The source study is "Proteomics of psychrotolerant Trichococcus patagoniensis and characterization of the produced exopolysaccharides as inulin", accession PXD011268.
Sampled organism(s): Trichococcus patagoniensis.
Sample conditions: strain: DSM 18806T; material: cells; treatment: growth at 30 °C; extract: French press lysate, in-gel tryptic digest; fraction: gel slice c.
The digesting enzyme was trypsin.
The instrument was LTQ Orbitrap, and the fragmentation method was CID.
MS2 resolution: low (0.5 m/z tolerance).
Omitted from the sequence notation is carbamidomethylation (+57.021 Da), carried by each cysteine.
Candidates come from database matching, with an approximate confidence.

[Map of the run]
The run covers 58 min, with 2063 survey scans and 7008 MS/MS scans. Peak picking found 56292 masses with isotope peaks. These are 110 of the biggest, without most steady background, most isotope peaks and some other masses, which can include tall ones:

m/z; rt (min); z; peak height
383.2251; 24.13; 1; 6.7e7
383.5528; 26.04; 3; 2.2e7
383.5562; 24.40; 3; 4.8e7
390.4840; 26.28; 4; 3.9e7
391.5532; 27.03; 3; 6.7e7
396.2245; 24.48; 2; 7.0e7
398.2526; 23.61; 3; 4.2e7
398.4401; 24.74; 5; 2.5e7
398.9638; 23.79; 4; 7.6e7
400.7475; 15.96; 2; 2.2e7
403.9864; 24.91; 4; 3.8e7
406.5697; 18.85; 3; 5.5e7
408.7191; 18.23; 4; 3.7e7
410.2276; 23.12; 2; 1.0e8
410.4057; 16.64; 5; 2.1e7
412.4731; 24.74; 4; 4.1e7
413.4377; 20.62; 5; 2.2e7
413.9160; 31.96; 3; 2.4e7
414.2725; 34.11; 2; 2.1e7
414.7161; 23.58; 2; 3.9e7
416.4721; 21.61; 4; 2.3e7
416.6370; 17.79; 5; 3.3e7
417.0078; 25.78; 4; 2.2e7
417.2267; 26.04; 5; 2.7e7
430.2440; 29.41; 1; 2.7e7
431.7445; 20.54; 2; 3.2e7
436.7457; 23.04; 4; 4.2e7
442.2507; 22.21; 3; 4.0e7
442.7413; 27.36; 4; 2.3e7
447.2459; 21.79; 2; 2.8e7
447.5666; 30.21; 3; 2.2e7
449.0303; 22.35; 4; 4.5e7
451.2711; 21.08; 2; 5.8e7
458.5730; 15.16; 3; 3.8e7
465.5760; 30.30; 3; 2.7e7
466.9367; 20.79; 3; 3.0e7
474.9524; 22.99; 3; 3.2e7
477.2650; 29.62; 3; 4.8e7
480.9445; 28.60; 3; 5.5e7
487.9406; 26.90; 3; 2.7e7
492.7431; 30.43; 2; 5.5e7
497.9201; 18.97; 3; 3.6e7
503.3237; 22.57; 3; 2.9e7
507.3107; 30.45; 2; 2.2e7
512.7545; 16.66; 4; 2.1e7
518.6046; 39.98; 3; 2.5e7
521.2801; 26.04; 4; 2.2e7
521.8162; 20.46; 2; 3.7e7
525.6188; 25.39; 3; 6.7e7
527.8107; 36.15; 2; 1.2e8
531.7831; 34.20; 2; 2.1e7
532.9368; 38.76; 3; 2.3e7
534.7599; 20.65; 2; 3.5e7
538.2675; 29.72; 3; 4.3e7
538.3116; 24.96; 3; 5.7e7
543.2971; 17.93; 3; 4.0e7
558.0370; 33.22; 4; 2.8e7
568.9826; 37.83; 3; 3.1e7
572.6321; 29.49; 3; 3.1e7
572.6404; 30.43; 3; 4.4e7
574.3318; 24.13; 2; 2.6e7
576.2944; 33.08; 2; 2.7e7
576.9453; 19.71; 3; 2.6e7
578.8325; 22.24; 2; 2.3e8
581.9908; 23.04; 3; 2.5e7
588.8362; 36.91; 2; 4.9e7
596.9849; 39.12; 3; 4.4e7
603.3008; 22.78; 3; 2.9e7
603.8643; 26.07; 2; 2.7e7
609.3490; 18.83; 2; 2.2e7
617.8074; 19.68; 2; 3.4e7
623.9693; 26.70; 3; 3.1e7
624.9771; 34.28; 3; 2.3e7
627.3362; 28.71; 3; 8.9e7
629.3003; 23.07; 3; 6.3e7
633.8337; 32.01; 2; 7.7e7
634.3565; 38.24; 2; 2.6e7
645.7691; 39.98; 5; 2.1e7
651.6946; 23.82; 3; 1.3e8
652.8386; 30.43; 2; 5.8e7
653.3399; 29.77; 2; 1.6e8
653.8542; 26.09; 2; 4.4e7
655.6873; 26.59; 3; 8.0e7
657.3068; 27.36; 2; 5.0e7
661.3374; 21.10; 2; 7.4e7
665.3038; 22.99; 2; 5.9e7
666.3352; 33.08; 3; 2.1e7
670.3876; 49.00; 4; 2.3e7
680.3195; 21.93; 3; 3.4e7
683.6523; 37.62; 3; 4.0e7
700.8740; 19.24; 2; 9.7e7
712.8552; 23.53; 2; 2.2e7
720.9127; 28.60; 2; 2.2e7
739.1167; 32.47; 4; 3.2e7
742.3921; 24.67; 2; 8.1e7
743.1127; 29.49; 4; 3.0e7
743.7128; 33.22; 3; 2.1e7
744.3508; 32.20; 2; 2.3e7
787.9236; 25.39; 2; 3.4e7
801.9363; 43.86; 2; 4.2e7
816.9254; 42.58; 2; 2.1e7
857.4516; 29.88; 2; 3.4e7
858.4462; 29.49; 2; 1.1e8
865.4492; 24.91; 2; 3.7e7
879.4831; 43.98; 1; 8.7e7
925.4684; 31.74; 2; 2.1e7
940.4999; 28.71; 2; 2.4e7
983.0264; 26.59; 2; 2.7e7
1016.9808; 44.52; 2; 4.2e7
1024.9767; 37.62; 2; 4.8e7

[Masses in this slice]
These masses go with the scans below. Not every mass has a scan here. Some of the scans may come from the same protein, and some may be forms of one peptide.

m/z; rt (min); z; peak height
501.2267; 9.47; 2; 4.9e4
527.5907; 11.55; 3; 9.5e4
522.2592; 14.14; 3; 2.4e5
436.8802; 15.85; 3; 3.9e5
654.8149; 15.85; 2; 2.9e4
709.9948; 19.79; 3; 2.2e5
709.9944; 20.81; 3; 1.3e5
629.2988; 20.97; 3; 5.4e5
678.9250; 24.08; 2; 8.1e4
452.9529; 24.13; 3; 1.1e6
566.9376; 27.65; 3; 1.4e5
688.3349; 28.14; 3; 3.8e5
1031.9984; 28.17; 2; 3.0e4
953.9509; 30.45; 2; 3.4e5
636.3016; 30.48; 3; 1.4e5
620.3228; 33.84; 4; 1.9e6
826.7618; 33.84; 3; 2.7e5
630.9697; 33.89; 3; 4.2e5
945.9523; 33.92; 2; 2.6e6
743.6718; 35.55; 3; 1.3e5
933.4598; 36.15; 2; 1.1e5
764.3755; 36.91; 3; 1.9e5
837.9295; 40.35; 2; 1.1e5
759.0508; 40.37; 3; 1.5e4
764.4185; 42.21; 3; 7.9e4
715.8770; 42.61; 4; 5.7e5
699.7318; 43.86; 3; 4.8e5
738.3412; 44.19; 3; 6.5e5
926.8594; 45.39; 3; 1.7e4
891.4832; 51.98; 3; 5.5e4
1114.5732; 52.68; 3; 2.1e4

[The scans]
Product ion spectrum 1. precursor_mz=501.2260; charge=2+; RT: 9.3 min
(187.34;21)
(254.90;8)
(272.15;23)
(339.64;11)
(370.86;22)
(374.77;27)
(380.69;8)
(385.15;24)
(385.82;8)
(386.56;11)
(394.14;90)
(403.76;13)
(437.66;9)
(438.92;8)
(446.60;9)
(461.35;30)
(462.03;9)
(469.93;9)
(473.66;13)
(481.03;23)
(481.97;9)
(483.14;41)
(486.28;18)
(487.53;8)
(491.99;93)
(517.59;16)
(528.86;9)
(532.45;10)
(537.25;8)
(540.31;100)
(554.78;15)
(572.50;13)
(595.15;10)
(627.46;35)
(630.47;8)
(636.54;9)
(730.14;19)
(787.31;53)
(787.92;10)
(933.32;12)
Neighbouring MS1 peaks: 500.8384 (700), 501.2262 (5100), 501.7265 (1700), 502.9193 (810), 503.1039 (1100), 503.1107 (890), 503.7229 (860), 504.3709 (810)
Ions assigned:
- y2, 272.15
- y5, 540.31
- y6, 627.46
- y7, 787.31
- y7 2+, 394.14
- b4, 462.03
- b7, 730.14
- y2-NH3, 254.90
- prec-H2O 2+, 491.99
Peptide call: DVCSPGNPR
How sure: 0.99

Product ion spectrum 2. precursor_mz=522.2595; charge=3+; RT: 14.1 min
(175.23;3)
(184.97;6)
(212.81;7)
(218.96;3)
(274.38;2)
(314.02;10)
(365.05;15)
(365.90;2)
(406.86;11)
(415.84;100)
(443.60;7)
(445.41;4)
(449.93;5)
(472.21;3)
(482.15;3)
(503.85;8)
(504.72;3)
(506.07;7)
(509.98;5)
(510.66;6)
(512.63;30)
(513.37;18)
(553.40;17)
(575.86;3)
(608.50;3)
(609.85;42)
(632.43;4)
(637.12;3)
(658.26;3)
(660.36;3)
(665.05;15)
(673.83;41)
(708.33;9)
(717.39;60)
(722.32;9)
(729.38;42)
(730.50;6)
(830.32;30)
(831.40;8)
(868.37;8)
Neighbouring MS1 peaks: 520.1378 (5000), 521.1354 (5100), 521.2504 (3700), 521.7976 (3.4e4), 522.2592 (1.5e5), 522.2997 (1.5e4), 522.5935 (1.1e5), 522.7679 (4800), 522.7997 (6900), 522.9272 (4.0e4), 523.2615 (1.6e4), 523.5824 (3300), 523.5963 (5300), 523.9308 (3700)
Ions assigned:
- y1, 175.23
- y5, 660.36
- y7 2+, 445.41
- y8 2+, 509.98
- y9 2+, 553.40
- y10 2+, 609.85
- y10 3+, 406.86
- y11 2+, 673.83
- y12 2+, 717.39
- b2, 218.96
- y11-H2O 2+, 665.05
- y12-H2O 2+, 708.33
- b6-H2O, 658.26
Peptide call: MSQLSETQKEEVR
How sure: 0.99

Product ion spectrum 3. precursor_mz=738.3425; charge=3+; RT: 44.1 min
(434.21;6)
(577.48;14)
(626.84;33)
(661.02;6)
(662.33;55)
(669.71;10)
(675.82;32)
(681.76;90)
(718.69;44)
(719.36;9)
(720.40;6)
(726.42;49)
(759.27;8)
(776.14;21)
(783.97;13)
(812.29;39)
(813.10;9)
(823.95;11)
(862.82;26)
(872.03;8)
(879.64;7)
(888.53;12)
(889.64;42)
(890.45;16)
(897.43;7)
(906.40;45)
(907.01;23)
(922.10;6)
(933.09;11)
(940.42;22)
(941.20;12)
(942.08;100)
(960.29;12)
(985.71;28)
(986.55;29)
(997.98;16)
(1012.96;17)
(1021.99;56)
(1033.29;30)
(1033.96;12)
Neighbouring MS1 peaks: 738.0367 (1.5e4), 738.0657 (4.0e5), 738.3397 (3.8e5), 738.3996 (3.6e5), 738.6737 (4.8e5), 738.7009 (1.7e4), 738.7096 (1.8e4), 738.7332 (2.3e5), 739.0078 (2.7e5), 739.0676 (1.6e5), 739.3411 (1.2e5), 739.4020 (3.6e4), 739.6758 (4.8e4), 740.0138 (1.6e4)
Ions assigned:
- y12 2+, 661.02
- y13 2+, 718.69
- y14 2+, 783.97
- y15 2+, 812.29
- y16 2+, 862.82
- y17 2+, 906.40
- y18 2+, 942.08
- y19 2+, 1021.99
- y19 3+, 681.76
- b15 2+, 759.27
- b16 2+, 823.95
- b20 2+, 1033.96
- y17-H2O 2+, 897.43
- y18-H2O 2+, 933.09
- y19-H2O 2+, 1012.96
Peptide call: GLCASTGMDAMTHAIEGYVTK
How sure: 0.99

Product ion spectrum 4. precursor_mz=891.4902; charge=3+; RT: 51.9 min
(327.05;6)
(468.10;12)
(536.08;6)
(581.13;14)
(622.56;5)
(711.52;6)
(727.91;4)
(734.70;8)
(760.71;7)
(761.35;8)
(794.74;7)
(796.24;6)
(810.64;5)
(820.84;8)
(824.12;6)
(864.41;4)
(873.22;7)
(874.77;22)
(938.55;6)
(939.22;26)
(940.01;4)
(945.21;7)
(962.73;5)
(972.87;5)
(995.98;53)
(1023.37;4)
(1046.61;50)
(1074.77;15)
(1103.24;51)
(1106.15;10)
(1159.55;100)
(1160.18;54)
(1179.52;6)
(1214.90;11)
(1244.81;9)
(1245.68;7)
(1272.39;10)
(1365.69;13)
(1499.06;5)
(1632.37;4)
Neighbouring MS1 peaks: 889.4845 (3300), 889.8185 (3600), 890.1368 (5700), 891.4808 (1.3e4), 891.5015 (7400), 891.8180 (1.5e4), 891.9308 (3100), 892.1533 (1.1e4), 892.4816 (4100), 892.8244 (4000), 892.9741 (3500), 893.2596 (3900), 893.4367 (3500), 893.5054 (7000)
Ions assigned:
- y17 2+, 939.22
- y18 2+, 995.98
- y19 2+, 1046.61
- y20 2+, 1103.24
- y21 2+, 1159.55
- y23 2+, 1244.81
- b5, 468.10
- b6, 581.13
- b8, 796.24
- a4, 327.05
Peptide call: AIGIIITNPEFEDVLSLEGVADTKK
How sure: 0.90

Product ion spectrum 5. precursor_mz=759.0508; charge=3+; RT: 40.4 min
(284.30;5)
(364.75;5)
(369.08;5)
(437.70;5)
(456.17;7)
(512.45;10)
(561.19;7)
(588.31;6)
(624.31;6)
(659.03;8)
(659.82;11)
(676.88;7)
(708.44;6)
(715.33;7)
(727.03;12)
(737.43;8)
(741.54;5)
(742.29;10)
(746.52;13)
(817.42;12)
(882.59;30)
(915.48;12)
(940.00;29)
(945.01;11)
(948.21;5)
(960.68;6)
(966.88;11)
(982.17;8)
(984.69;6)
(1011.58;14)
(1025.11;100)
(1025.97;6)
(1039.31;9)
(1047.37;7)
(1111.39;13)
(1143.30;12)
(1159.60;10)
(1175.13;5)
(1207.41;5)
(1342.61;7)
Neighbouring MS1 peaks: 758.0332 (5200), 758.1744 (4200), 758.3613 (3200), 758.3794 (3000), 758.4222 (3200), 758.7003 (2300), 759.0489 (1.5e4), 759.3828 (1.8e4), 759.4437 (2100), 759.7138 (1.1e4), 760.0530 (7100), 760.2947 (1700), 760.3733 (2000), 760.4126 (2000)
Ions assigned:
- y7 2+, 437.70
- y11 2+, 659.82
- y16 2+, 882.59
- y17 2+, 940.00
- y19 2+, 1025.11
- b3, 284.30
- b5, 512.45
- b8-H2O, 737.43
- b15-H2O 2+ or b15-NH3 2+, 742.29
Peptide call: ILGIDGADAMSIEDVRNVACR
How sure: 0.90

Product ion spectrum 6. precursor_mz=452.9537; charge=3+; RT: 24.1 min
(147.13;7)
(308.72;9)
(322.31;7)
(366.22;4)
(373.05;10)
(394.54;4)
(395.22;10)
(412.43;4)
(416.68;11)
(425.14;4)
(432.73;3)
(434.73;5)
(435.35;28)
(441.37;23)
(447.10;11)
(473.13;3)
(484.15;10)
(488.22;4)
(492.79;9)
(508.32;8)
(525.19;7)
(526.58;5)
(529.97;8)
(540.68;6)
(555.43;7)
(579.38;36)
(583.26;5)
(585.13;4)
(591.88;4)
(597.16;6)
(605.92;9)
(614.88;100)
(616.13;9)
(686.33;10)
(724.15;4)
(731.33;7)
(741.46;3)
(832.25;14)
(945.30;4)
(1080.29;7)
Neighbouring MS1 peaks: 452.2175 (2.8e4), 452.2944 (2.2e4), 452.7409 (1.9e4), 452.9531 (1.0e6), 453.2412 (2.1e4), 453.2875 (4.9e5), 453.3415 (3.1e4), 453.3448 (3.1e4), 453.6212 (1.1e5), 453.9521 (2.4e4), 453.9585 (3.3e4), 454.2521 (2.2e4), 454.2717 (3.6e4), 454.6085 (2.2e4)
Ions assigned:
- y1, 147.13
- y3, 373.05
- y4, 488.22
- y5 2+, 308.72
- y6, 731.33
- y6 2+, 366.22
- y7, 832.25
- y7 2+, 416.68
- y8, 945.30
- y8 2+, 473.13
- y9 2+, 529.97
- y10 2+, 579.38
- y11 2+, 614.88
- b5, 525.19
- b7, 741.46
- b8 2+, 435.35
- b9 2+, 492.79
- b4-NH3, 395.22
- b7-NH3, 724.15
- b9-NH3 2+ or b9-H2O 2+, 484.15
- b11 2+ or y11-H2O 2+, 605.92
- prec-H2O 3+, 447.10
Peptide call: KAVLITDKDLIK
How sure: 0.99

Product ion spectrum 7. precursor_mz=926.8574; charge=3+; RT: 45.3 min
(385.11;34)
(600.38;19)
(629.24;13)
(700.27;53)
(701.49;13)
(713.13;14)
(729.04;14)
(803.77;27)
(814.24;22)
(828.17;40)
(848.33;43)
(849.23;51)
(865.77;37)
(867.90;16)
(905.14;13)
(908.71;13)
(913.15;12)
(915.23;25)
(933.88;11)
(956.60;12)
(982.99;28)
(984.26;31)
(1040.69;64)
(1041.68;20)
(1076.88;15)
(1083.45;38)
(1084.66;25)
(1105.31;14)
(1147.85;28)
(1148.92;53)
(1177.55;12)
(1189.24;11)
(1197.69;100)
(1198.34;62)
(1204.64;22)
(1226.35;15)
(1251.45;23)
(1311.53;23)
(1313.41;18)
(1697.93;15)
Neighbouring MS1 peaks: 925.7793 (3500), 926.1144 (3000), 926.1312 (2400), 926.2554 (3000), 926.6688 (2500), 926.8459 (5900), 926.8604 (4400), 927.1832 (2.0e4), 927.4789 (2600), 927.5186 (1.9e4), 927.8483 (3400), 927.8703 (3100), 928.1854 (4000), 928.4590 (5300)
Ions assigned:
- y3, 385.11
- y5, 629.24
- y6, 700.27
- y7, 828.17
- y9, 984.26
- y11, 1226.35
- y12, 1313.41
- y16 2+, 848.33
- y17 2+, 905.14
- y18 2+, 933.88
- y19 2+, 982.99
- y20 2+, 1040.69
- y22 2+, 1147.85
- y23 2+, 1204.64
- y25 3+, 865.77
- b8, 814.24
- b9, 913.15
- b11, 1083.45
- b13, 1251.45
- b24 2+, 1197.69
Peptide call: AIADLSKDVGIPATISELGVKAEDIPR
How sure: 0.90

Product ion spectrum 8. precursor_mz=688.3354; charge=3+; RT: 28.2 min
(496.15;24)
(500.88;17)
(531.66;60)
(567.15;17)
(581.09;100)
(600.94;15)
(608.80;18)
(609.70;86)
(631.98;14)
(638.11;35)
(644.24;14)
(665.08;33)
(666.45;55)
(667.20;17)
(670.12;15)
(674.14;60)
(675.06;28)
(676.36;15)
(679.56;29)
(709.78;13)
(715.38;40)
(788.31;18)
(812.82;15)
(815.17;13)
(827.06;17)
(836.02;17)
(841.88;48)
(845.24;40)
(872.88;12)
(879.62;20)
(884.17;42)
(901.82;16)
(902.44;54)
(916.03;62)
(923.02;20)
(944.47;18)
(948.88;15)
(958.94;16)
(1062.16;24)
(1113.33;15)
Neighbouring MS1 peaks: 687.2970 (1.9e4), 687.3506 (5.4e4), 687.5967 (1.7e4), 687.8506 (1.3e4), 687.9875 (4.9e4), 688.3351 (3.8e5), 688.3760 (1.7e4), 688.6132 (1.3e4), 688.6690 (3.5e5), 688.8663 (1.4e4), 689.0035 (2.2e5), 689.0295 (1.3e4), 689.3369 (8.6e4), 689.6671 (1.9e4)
Ions assigned:
- y6, 644.24
- y8, 788.31
- y9, 845.24
- y10, 902.44
- b8 2+, 496.15
- b9, 1062.16
- b9 2+, 531.66
- b10 2+, 581.09
- b11 2+, 609.70
- b12 2+, 638.11
- b13 2+, 666.45
- b16 2+, 815.17
- b17 2+, 872.88
- b19 2+, 958.94
Peptide call: RM(ox)DADCIIAVGGGSPIDTAK
How sure: 0.99

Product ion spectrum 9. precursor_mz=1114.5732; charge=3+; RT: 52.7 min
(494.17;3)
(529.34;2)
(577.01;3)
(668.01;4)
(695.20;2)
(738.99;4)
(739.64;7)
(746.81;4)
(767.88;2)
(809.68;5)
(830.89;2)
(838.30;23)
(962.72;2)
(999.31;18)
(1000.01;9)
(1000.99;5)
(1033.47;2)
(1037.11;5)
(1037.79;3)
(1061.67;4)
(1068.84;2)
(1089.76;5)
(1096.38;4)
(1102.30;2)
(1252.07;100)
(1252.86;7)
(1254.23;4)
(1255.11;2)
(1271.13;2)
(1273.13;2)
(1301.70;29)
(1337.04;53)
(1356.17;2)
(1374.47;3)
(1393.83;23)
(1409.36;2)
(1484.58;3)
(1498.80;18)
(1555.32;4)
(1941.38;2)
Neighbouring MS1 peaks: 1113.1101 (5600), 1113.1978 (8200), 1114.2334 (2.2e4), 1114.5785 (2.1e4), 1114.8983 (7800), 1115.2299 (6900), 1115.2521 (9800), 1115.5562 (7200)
Ions assigned:
- y11, 1374.47
- y23 2+, 1252.07
- y24 2+, 1301.70
- y25 2+, 1337.04
- y26 2+, 1393.83
- y28 2+, 1498.80
- y28 3+, 999.31
- y29 2+, 1555.32
- y29 3+, 1037.11
- b6, 668.01
- b7, 738.99
- b8, 838.30
Peptide call: ACLPILAVPTTSGTAAEVTINYVITDENNHR as its M+1 isotope
How sure: 0.90

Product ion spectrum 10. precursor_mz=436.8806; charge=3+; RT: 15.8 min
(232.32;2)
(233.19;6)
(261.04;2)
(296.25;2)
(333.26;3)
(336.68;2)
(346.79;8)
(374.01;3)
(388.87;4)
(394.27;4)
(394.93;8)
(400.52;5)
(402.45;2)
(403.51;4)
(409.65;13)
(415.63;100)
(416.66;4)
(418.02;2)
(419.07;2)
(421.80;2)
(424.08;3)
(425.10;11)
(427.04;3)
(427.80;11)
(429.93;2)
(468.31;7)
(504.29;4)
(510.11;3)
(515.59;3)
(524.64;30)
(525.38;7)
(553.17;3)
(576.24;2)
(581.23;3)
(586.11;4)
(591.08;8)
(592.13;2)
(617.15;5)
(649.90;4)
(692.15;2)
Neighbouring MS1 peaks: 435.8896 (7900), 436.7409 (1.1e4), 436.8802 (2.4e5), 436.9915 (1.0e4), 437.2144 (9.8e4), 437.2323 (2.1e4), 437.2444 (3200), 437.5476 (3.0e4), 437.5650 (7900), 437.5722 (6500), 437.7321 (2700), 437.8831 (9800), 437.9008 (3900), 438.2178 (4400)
Ions assigned:
- y5, 591.08
- y6, 692.15
- y6 2+, 346.79
- y8 2+, 468.31
- y9 2+, 524.64
- y10 2+, 581.23
- b2, 261.04
- b3, 374.01
- b5, 617.15
- b9 2+, 553.17
- y5 iso1, 592.13
Peptide call: M(ox)ILNETSYHGK
How sure: 0.99

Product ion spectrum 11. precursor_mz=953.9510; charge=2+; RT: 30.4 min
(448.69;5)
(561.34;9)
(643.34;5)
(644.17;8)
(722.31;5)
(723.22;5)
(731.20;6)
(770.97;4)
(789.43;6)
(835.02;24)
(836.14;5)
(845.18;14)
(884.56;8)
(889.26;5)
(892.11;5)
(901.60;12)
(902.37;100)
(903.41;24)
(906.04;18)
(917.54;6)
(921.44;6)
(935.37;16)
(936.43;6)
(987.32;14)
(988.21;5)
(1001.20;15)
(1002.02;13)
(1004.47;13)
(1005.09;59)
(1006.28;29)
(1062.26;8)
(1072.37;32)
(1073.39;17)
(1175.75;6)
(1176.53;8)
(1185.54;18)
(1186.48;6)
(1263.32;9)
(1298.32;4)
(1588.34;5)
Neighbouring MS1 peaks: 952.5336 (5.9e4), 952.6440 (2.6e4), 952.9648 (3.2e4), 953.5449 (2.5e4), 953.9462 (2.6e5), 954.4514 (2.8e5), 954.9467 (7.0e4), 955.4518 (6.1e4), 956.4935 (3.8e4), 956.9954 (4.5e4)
Relative to scan 8, the neutral mass is about 156.10 Da lighter. Shared peaks include scan 8's y6, y9 and y10. Moved by the same mass: scan 8's b9 to 906.04 (b8 here).
Ions assigned:
- y6, 644.17
- y7, 731.20
- y9, 845.18
- y10, 902.37
- y11, 1001.20
- y12, 1072.37
- y13, 1185.54
- b6, 722.31
- b7, 835.02
- b8, 906.04
- b9, 1005.09
- b10, 1062.26
- b12, 1176.53
- b13, 1263.32
- b16, 1588.34
- b9-H2O, 987.32
- b7 iso1, 836.14
- y10 iso1, 903.41
- b9-H2O iso1, 988.21
- b9 iso1, 1006.28
- y12 iso1, 1073.39
- y13 iso1, 1186.48
Peptide call: M(ox)DADCIIAVGGGSPIDTAK
How sure: 0.99

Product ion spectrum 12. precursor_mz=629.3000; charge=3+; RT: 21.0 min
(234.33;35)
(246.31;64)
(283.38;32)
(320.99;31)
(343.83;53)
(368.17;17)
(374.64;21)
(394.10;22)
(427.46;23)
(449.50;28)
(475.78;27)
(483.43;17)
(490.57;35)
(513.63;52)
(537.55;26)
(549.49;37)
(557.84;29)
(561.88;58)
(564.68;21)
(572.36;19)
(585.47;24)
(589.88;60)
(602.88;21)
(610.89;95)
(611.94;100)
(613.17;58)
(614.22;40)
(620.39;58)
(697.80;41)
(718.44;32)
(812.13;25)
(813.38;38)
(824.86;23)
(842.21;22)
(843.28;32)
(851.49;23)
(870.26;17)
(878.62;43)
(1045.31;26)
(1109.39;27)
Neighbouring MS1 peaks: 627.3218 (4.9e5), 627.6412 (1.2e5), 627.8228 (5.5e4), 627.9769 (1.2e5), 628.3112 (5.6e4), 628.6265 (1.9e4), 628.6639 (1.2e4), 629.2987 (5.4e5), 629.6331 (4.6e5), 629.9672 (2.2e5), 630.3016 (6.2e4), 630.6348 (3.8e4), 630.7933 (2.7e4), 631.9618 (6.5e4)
Ions assigned:
- y6, 812.13
- y8 2+, 513.63
- y14 2+, 851.49
- b15 2+, 870.26
Peptide call: AIEAAYQIVDDEEYEK
How sure: 0.50

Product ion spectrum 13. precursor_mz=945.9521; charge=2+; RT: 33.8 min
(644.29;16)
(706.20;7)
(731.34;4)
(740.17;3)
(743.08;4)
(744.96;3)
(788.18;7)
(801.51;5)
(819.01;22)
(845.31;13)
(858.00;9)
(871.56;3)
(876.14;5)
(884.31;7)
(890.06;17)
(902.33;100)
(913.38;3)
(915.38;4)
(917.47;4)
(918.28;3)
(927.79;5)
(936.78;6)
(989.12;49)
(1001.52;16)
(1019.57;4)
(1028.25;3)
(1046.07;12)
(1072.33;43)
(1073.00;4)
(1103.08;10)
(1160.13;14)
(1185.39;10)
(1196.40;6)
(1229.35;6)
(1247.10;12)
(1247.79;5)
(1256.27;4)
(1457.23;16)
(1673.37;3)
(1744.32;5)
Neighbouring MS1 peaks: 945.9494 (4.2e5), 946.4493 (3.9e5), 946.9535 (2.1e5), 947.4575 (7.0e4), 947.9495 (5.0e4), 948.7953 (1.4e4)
Against scan 11, the neutral mass is about 16.00 Da lighter. The peaks in common include scan 11's y6, y7, y9, y10, y11, y12 and y13. Moved by the same mass: scan 11's b6 to 706.20, b7 to 819.01, b8 to 890.06, b9 to 989.12, b10 to 1046.07.
Ions assigned:
- y6, 644.29
- y7, 731.34
- y8, 788.18
- y9, 845.31
- y10, 902.33
- y11, 1001.52
- y12, 1072.33
- y13, 1185.39
- b6, 706.20
- b7, 819.01
- b8, 890.06
- b9, 989.12
- b10, 1046.07
- b11, 1103.08
- b12, 1160.13
- b13, 1247.10
- b15, 1457.23
- b17, 1673.37
- b18, 1744.32
- y10-H2O, 884.31
- b10-H2O, 1028.25
- b13-H2O, 1229.35
- prec-H2O 2+, 936.78
Peptide call: MDADCIIAVGGGSPIDTAK
How sure: 0.99

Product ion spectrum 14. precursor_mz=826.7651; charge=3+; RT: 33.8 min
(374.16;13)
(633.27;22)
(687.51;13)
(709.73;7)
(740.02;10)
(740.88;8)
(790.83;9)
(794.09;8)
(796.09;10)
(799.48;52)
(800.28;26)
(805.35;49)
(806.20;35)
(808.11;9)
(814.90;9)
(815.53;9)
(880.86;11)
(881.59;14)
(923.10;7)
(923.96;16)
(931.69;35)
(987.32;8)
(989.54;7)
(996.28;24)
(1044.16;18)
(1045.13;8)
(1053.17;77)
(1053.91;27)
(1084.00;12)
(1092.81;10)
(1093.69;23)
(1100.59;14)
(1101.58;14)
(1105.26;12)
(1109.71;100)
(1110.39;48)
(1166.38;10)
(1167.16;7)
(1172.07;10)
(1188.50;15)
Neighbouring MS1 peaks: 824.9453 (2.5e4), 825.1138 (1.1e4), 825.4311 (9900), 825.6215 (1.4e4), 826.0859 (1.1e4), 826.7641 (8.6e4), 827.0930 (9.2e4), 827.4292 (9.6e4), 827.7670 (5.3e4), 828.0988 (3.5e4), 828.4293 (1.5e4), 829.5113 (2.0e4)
Relative to scan 10, the neutral mass is about 1169.65 Da heavier. Recurring here: that scan's b3. Shifted by that mass, divided by the ion's charge: scan 10's y6 2+ to 931.69 (y17 2+ here), y8 2+ to 1053.17 (y19 2+ here), y9 2+ to 1109.71 (y20 2+ here).
Ions assigned:
- y5, 633.27
- y11, 1188.50
- y13 2+, 687.51
- y16 2+, 880.86
- y17 2+, 931.69
- y18 2+, 996.28
- y19 2+, 1053.17
- y20 2+, 1109.71
- b3, 374.16
- b7, 805.35
- b9, 1105.26
- b13 2+, 709.73
- b20 2+, 1092.81
- y19-H2O 2+, 1044.16
- y20-H2O 2+, 1100.59
- b20-H2O 2+, 1084.00
- y21 2+ or b21 2+, 1166.38
Peptide call: M(ox)ILNETSYHGKGAINSIPLEFK
How sure: 0.99

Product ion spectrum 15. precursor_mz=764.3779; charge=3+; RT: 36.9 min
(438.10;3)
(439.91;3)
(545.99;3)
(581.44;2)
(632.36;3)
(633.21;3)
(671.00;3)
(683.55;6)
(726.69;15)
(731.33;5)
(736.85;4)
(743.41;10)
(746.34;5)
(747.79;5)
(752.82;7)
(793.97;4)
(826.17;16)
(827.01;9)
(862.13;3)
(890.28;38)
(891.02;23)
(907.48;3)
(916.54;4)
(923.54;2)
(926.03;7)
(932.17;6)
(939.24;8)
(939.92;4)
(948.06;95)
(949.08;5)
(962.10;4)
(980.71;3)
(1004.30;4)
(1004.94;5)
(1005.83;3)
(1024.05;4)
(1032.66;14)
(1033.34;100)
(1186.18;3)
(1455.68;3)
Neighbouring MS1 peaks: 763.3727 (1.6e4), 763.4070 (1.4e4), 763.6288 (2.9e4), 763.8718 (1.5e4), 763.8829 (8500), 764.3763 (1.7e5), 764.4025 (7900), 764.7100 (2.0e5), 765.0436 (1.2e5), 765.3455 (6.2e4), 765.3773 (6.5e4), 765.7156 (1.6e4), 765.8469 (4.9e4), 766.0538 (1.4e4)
Relative to scan 5, the neutral mass is about 15.98 Da heavier. Moved by the same mass, divided by the ion's charge: that scan's y16 2+ to 890.28, y17 2+ to 948.06, y19 2+ to 1033.34.
Ions assigned:
- y15 2+, 862.13
- y16 2+, 890.28
- y17 2+, 948.06
- y19 2+, 1033.34
- y20 3+, 726.69
- y19-H2O 2+, 1024.05
- y14 2+ or b9, 826.17
Peptide call: ILGIDGADAM(ox)SIEDVRNVACR
How sure: 0.90

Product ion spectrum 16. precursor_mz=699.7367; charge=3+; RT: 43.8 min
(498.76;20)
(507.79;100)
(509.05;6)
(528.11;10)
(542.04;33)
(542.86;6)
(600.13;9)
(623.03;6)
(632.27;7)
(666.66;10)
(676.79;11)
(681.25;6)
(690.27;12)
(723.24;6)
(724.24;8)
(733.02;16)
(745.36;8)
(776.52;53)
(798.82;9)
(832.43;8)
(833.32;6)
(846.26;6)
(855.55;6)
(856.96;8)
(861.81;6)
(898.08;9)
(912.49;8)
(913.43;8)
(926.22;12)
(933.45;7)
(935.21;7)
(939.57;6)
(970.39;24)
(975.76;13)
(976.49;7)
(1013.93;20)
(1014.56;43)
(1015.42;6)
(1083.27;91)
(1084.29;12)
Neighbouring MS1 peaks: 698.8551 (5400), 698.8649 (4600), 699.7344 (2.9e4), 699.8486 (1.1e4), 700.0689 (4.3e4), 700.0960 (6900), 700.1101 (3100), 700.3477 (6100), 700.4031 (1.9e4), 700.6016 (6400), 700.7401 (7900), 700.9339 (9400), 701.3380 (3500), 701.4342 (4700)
Ions assigned:
- y6, 632.27
- y7, 745.36
- y10, 1014.56
- y10 2+, 507.79
- y20 2+, 1013.93
- b10, 970.39
- b11 2+, 542.04
- b14 2+, 676.79
- b16 2+, 776.52
- b18 2+, 898.08
- y10-H2O 2+, 498.76
- y18-H2O 2+, 912.49
- b7-H2O, 681.25
- b17-H2O 2+, 832.43
- y10 iso1, 1015.42
Peptide call: AIADLSKDVGIPATISELGVK
How sure: 0.99

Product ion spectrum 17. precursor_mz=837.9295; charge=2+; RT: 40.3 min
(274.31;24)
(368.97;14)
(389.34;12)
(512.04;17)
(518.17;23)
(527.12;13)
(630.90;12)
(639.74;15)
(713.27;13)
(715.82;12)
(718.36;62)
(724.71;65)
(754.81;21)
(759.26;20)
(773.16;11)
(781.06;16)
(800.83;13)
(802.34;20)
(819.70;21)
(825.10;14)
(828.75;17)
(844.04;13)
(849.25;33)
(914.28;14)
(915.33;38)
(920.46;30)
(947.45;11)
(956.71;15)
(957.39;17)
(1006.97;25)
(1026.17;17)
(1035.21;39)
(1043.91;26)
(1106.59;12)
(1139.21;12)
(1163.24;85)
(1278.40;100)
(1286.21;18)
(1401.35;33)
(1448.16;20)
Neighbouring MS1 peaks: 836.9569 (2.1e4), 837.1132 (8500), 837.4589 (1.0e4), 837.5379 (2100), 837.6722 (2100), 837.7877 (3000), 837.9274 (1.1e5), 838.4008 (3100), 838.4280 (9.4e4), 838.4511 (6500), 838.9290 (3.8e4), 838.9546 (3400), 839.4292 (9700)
Relative to scan 5, the neutral mass is about 600.29 Da lighter. Recurring here: that scan's b5. Shifted by that mass, divided by the ion's charge: that scan's y17 2+ to 639.74 (y12 2+ here), y19 2+ to 724.71 (y14 2+ here).
Ions assigned:
- y4, 518.17
- y6, 718.36
- y7, 849.25
- y8, 920.46
- y9, 1035.21
- y10, 1106.59
- y11, 1163.24
- y12, 1278.40
- y12 2+, 639.74
- y14 2+, 724.71
- b5, 512.04
- b10, 957.39
- b14, 1401.35
- y14-H2O 2+, 715.82
- y12-H2O 2+ or y5, 630.90
- prec-H2O 2+, 828.75
Peptide call: ILGIDGADAMSIEDVR
How sure: 0.99

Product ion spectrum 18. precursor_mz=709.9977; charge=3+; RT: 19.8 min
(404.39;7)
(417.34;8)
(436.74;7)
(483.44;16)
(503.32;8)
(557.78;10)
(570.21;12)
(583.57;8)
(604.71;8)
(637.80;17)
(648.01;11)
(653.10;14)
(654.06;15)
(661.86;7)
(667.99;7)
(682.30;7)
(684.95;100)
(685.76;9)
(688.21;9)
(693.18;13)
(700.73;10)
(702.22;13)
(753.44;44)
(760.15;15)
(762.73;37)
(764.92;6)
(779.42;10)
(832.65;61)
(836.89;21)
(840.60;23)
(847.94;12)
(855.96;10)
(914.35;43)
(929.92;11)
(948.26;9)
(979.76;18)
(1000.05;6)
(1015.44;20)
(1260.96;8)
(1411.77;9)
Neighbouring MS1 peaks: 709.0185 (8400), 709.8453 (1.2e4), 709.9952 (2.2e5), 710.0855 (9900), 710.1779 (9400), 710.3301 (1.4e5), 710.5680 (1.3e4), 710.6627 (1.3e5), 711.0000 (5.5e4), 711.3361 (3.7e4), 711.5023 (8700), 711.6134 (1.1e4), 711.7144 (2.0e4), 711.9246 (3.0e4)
Ions assigned:
- y3, 417.34
- y10 2+, 570.21
- y15 2+, 832.65
- y16 2+, 914.35
- y17 2+, 979.76
- y18 2+, 1015.44
- b11 2+, 604.71
- b12 2+, 654.06
- b13 2+, 682.30
- b14 2+, 762.73
- b14-H2O 2+, 753.44
Peptide call: VAMYGDRPVAM(ox)VGCSTNQR
How sure: 0.99

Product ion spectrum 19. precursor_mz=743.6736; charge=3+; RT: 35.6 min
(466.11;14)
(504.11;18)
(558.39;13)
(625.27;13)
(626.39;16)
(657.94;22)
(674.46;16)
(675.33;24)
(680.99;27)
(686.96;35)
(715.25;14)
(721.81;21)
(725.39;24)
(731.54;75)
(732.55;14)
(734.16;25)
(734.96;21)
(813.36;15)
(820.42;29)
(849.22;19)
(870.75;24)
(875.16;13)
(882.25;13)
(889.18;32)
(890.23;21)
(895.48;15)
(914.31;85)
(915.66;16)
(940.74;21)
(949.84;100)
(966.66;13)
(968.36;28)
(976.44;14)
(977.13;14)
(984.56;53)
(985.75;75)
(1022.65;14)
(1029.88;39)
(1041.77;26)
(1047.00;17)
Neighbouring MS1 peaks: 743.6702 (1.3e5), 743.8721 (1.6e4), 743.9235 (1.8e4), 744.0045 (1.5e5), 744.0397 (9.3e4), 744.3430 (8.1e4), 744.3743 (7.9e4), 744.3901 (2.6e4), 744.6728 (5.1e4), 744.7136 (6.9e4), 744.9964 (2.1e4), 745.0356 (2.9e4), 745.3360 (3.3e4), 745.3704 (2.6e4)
Against scan 3, this peptide measures about 15.99 Da heavier. Shifted by that mass, divided by the ion's charge: that scan's y15 2+ to 820.42, y16 2+ to 870.75, y17 2+ to 914.31, y18 2+ to 949.84, y19 2+ to 1029.88.
Ions assigned:
- y11 2+, 625.27
- y15 2+, 820.42
- y16 2+, 870.75
- y17 2+, 914.31
- y18 2+, 949.84
- y19 2+, 1029.88
- y19 3+, 686.96
- b13 2+, 675.33
Peptide call: GLCASTGM(ox)DAMTHAIEGYVTK
How sure: 0.65
Alternatives: GLCASTGMDAM(ox)THAIEGYVTK 0.20
The fragments leave the site open.

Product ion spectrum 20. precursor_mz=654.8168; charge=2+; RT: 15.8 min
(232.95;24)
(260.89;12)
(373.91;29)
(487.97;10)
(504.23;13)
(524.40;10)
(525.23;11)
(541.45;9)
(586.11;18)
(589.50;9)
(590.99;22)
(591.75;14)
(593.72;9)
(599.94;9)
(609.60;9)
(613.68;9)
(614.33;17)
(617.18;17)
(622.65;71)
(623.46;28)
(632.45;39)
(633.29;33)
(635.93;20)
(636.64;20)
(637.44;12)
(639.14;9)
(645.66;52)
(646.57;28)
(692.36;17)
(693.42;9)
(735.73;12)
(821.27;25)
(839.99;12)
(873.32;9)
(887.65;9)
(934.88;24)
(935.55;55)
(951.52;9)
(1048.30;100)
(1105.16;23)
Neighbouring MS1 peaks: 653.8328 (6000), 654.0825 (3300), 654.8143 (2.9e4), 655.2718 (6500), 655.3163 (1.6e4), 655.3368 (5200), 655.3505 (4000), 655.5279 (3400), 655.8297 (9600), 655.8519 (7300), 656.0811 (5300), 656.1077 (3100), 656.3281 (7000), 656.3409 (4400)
The same neutral mass as scan 10, in a different charge state and at about the same time. Shared peaks include that scan's b2, b3, b5, y5 and y6.
Ions assigned:
- y4, 504.23
- y5, 590.99
- y6, 692.36
- y7, 821.27
- y8, 935.55
- y9, 1048.30
- b2, 260.89
- b3, 373.91
- b4, 487.97
- b5, 617.18
- a2, 232.95
- prec-H2O 2+, 645.66
- y6 iso1, 693.42
Peptide call: M(ox)ILNETSYHGK
How sure: 0.99

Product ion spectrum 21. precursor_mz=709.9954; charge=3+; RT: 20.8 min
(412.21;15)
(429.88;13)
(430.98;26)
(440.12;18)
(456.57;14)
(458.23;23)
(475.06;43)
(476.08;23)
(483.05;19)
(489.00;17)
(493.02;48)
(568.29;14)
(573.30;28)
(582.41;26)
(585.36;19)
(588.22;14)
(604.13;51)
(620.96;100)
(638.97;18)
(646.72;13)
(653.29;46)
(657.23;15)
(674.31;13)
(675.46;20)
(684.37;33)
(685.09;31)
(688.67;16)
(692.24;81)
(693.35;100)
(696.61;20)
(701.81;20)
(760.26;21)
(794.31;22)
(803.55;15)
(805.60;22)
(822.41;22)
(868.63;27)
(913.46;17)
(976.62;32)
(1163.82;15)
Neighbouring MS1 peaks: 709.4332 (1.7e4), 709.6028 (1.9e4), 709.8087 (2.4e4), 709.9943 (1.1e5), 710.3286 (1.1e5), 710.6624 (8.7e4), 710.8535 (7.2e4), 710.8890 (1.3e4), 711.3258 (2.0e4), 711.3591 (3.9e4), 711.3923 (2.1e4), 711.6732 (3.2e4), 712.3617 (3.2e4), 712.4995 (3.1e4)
Ions assigned:
- y7, 822.41
- b11 2+, 604.13
- b17 2+, 913.46
- y5-NH3, 588.22
Peptide call: VAMYGDRPVAM(ox)VGCSTNQR
How sure: 0.80
Alternatives: VAM(ox)YGDRPVAMVGCSTNQR 0.10
The fragments leave the site open.

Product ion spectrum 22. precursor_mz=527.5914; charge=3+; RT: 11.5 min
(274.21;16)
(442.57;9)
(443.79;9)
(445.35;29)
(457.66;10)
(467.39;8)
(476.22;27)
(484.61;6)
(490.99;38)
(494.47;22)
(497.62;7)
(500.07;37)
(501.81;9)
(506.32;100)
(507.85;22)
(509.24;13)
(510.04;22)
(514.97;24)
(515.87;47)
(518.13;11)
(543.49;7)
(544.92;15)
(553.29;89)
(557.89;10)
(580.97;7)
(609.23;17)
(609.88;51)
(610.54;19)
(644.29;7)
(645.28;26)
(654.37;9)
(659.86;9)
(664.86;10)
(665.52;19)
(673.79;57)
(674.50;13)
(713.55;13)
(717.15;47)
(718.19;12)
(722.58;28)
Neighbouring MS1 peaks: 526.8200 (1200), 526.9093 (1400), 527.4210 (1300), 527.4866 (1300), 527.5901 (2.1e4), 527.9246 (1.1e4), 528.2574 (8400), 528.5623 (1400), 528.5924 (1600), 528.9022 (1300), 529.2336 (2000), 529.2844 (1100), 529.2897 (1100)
Against scan 2, this peptide measures about 16.00 Da heavier. The peaks in common include that scan's y7 2+, y8 2+, y9 2+, y10 2+, y11 2+ and y12 2+.
Ions assigned:
- y2, 274.21
- y7 2+, 445.35
- y8 2+, 510.04
- y9 2+, 553.29
- y10 2+, 609.88
- y11 2+, 673.79
- y12 2+, 717.15
- b4, 476.22
- b11 2+, 654.37
- b10-H2O 2+, 580.97
Peptide call: M(ox)SQLSETQKEEVR
How sure: 0.99

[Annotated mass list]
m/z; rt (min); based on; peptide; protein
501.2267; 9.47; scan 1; DVCSPGNPR; Lactaldehyde reductase (A0A2T5IK45)
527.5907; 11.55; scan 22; M(ox)SQLSETQKEEVR; Acetyltransferase (GNAT) family protein (A0A2T5IM43)
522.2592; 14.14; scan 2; MSQLSETQKEEVR; Acetyltransferase (GNAT) family protein (A0A2T5IM43)
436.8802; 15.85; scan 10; M(ox)ILNETSYHGK; Lactaldehyde reductase (A0A2T5IK45)
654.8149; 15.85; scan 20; M(ox)ILNETSYHGK; Lactaldehyde reductase (A0A2T5IK45)
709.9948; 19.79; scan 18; VAMYGDRPVAM(ox)VGCSTNQR; Acetyltransferase (GNAT) family protein (A0A2T5IM43)
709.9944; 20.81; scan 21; VAMYGDRPVAM(ox)VGCSTNQR (site uncertain); Acetyltransferase (GNAT) family protein (A0A2T5IM43)
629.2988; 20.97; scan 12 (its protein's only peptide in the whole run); AIEAAYQIVDDEEYEK (only a guess); Ribose transport system substrate-binding protein (A0A2T5INQ8), if the peptide is right (rests on one peptide)
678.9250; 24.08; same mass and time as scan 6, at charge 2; KAVLITDKDLIK; Lactaldehyde reductase (A0A2T5IK45)
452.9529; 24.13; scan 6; KAVLITDKDLIK; Lactaldehyde reductase (A0A2T5IK45)
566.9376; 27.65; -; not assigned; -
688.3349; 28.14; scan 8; RM(ox)DADCIIAVGGGSPIDTAK; Lactaldehyde reductase (A0A2T5IK45)
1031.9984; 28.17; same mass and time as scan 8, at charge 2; RM(ox)DADCIIAVGGGSPIDTAK; Lactaldehyde reductase (A0A2T5IK45)
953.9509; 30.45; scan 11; M(ox)DADCIIAVGGGSPIDTAK; Lactaldehyde reductase (A0A2T5IK45)
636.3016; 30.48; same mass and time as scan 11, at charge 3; M(ox)DADCIIAVGGGSPIDTAK; Lactaldehyde reductase (A0A2T5IK45)
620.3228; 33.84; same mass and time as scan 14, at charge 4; M(ox)ILNETSYHGKGAINSIPLEFK; Lactaldehyde reductase (A0A2T5IK45)
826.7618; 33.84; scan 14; M(ox)ILNETSYHGKGAINSIPLEFK; Lactaldehyde reductase (A0A2T5IK45)
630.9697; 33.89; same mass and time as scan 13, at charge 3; MDADCIIAVGGGSPIDTAK; Lactaldehyde reductase (A0A2T5IK45)
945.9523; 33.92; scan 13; MDADCIIAVGGGSPIDTAK; Lactaldehyde reductase (A0A2T5IK45)
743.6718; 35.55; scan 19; GLCASTGM(ox)DAMTHAIEGYVTK (site uncertain); Lactaldehyde reductase (A0A2T5IK45)
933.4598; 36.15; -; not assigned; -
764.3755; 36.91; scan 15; ILGIDGADAM(ox)SIEDVRNVACR; Lactaldehyde reductase (A0A2T5IK45)
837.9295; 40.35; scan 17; ILGIDGADAMSIEDVR; Lactaldehyde reductase (A0A2T5IK45)
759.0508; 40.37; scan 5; ILGIDGADAMSIEDVRNVACR; Lactaldehyde reductase (A0A2T5IK45)
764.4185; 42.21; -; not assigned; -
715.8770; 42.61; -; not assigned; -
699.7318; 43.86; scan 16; AIADLSKDVGIPATISELGVK; Lactaldehyde reductase (A0A2T5IK45)
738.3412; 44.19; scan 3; GLCASTGMDAMTHAIEGYVTK; Lactaldehyde reductase (A0A2T5IK45)
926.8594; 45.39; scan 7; AIADLSKDVGIPATISELGVKAEDIPR; Lactaldehyde reductase (A0A2T5IK45)
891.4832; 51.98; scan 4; AIGIIITNPEFEDVLSLEGVADTKK; Lactaldehyde reductase (A0A2T5IK45)
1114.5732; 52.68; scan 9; ACLPILAVPTTSGTAAEVTINYVITDENNHR as its M+1 isotope; Lactaldehyde reductase (A0A2T5IK45)

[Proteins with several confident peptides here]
- Scans 1, 3, 4, 5, 6, 7, 8, 9, 10, 11, 13, 14, 15, 16, 17, 19 and 20: 13 peptides of Lactaldehyde reductase (C8U37_110110, A0A2T5IK45). These scans cover residues 5-26, 32-43, 85-160, 187-207, 305-352 and 360-368 of its 383 residues.
- Scans 2, 18, 21 and 22: 2 peptides of Acetyltransferase (GNAT) family protein (C8U37_10623, A0A2T5IM43). These scans cover residues 9-21 and 57-75 of its 203 residues.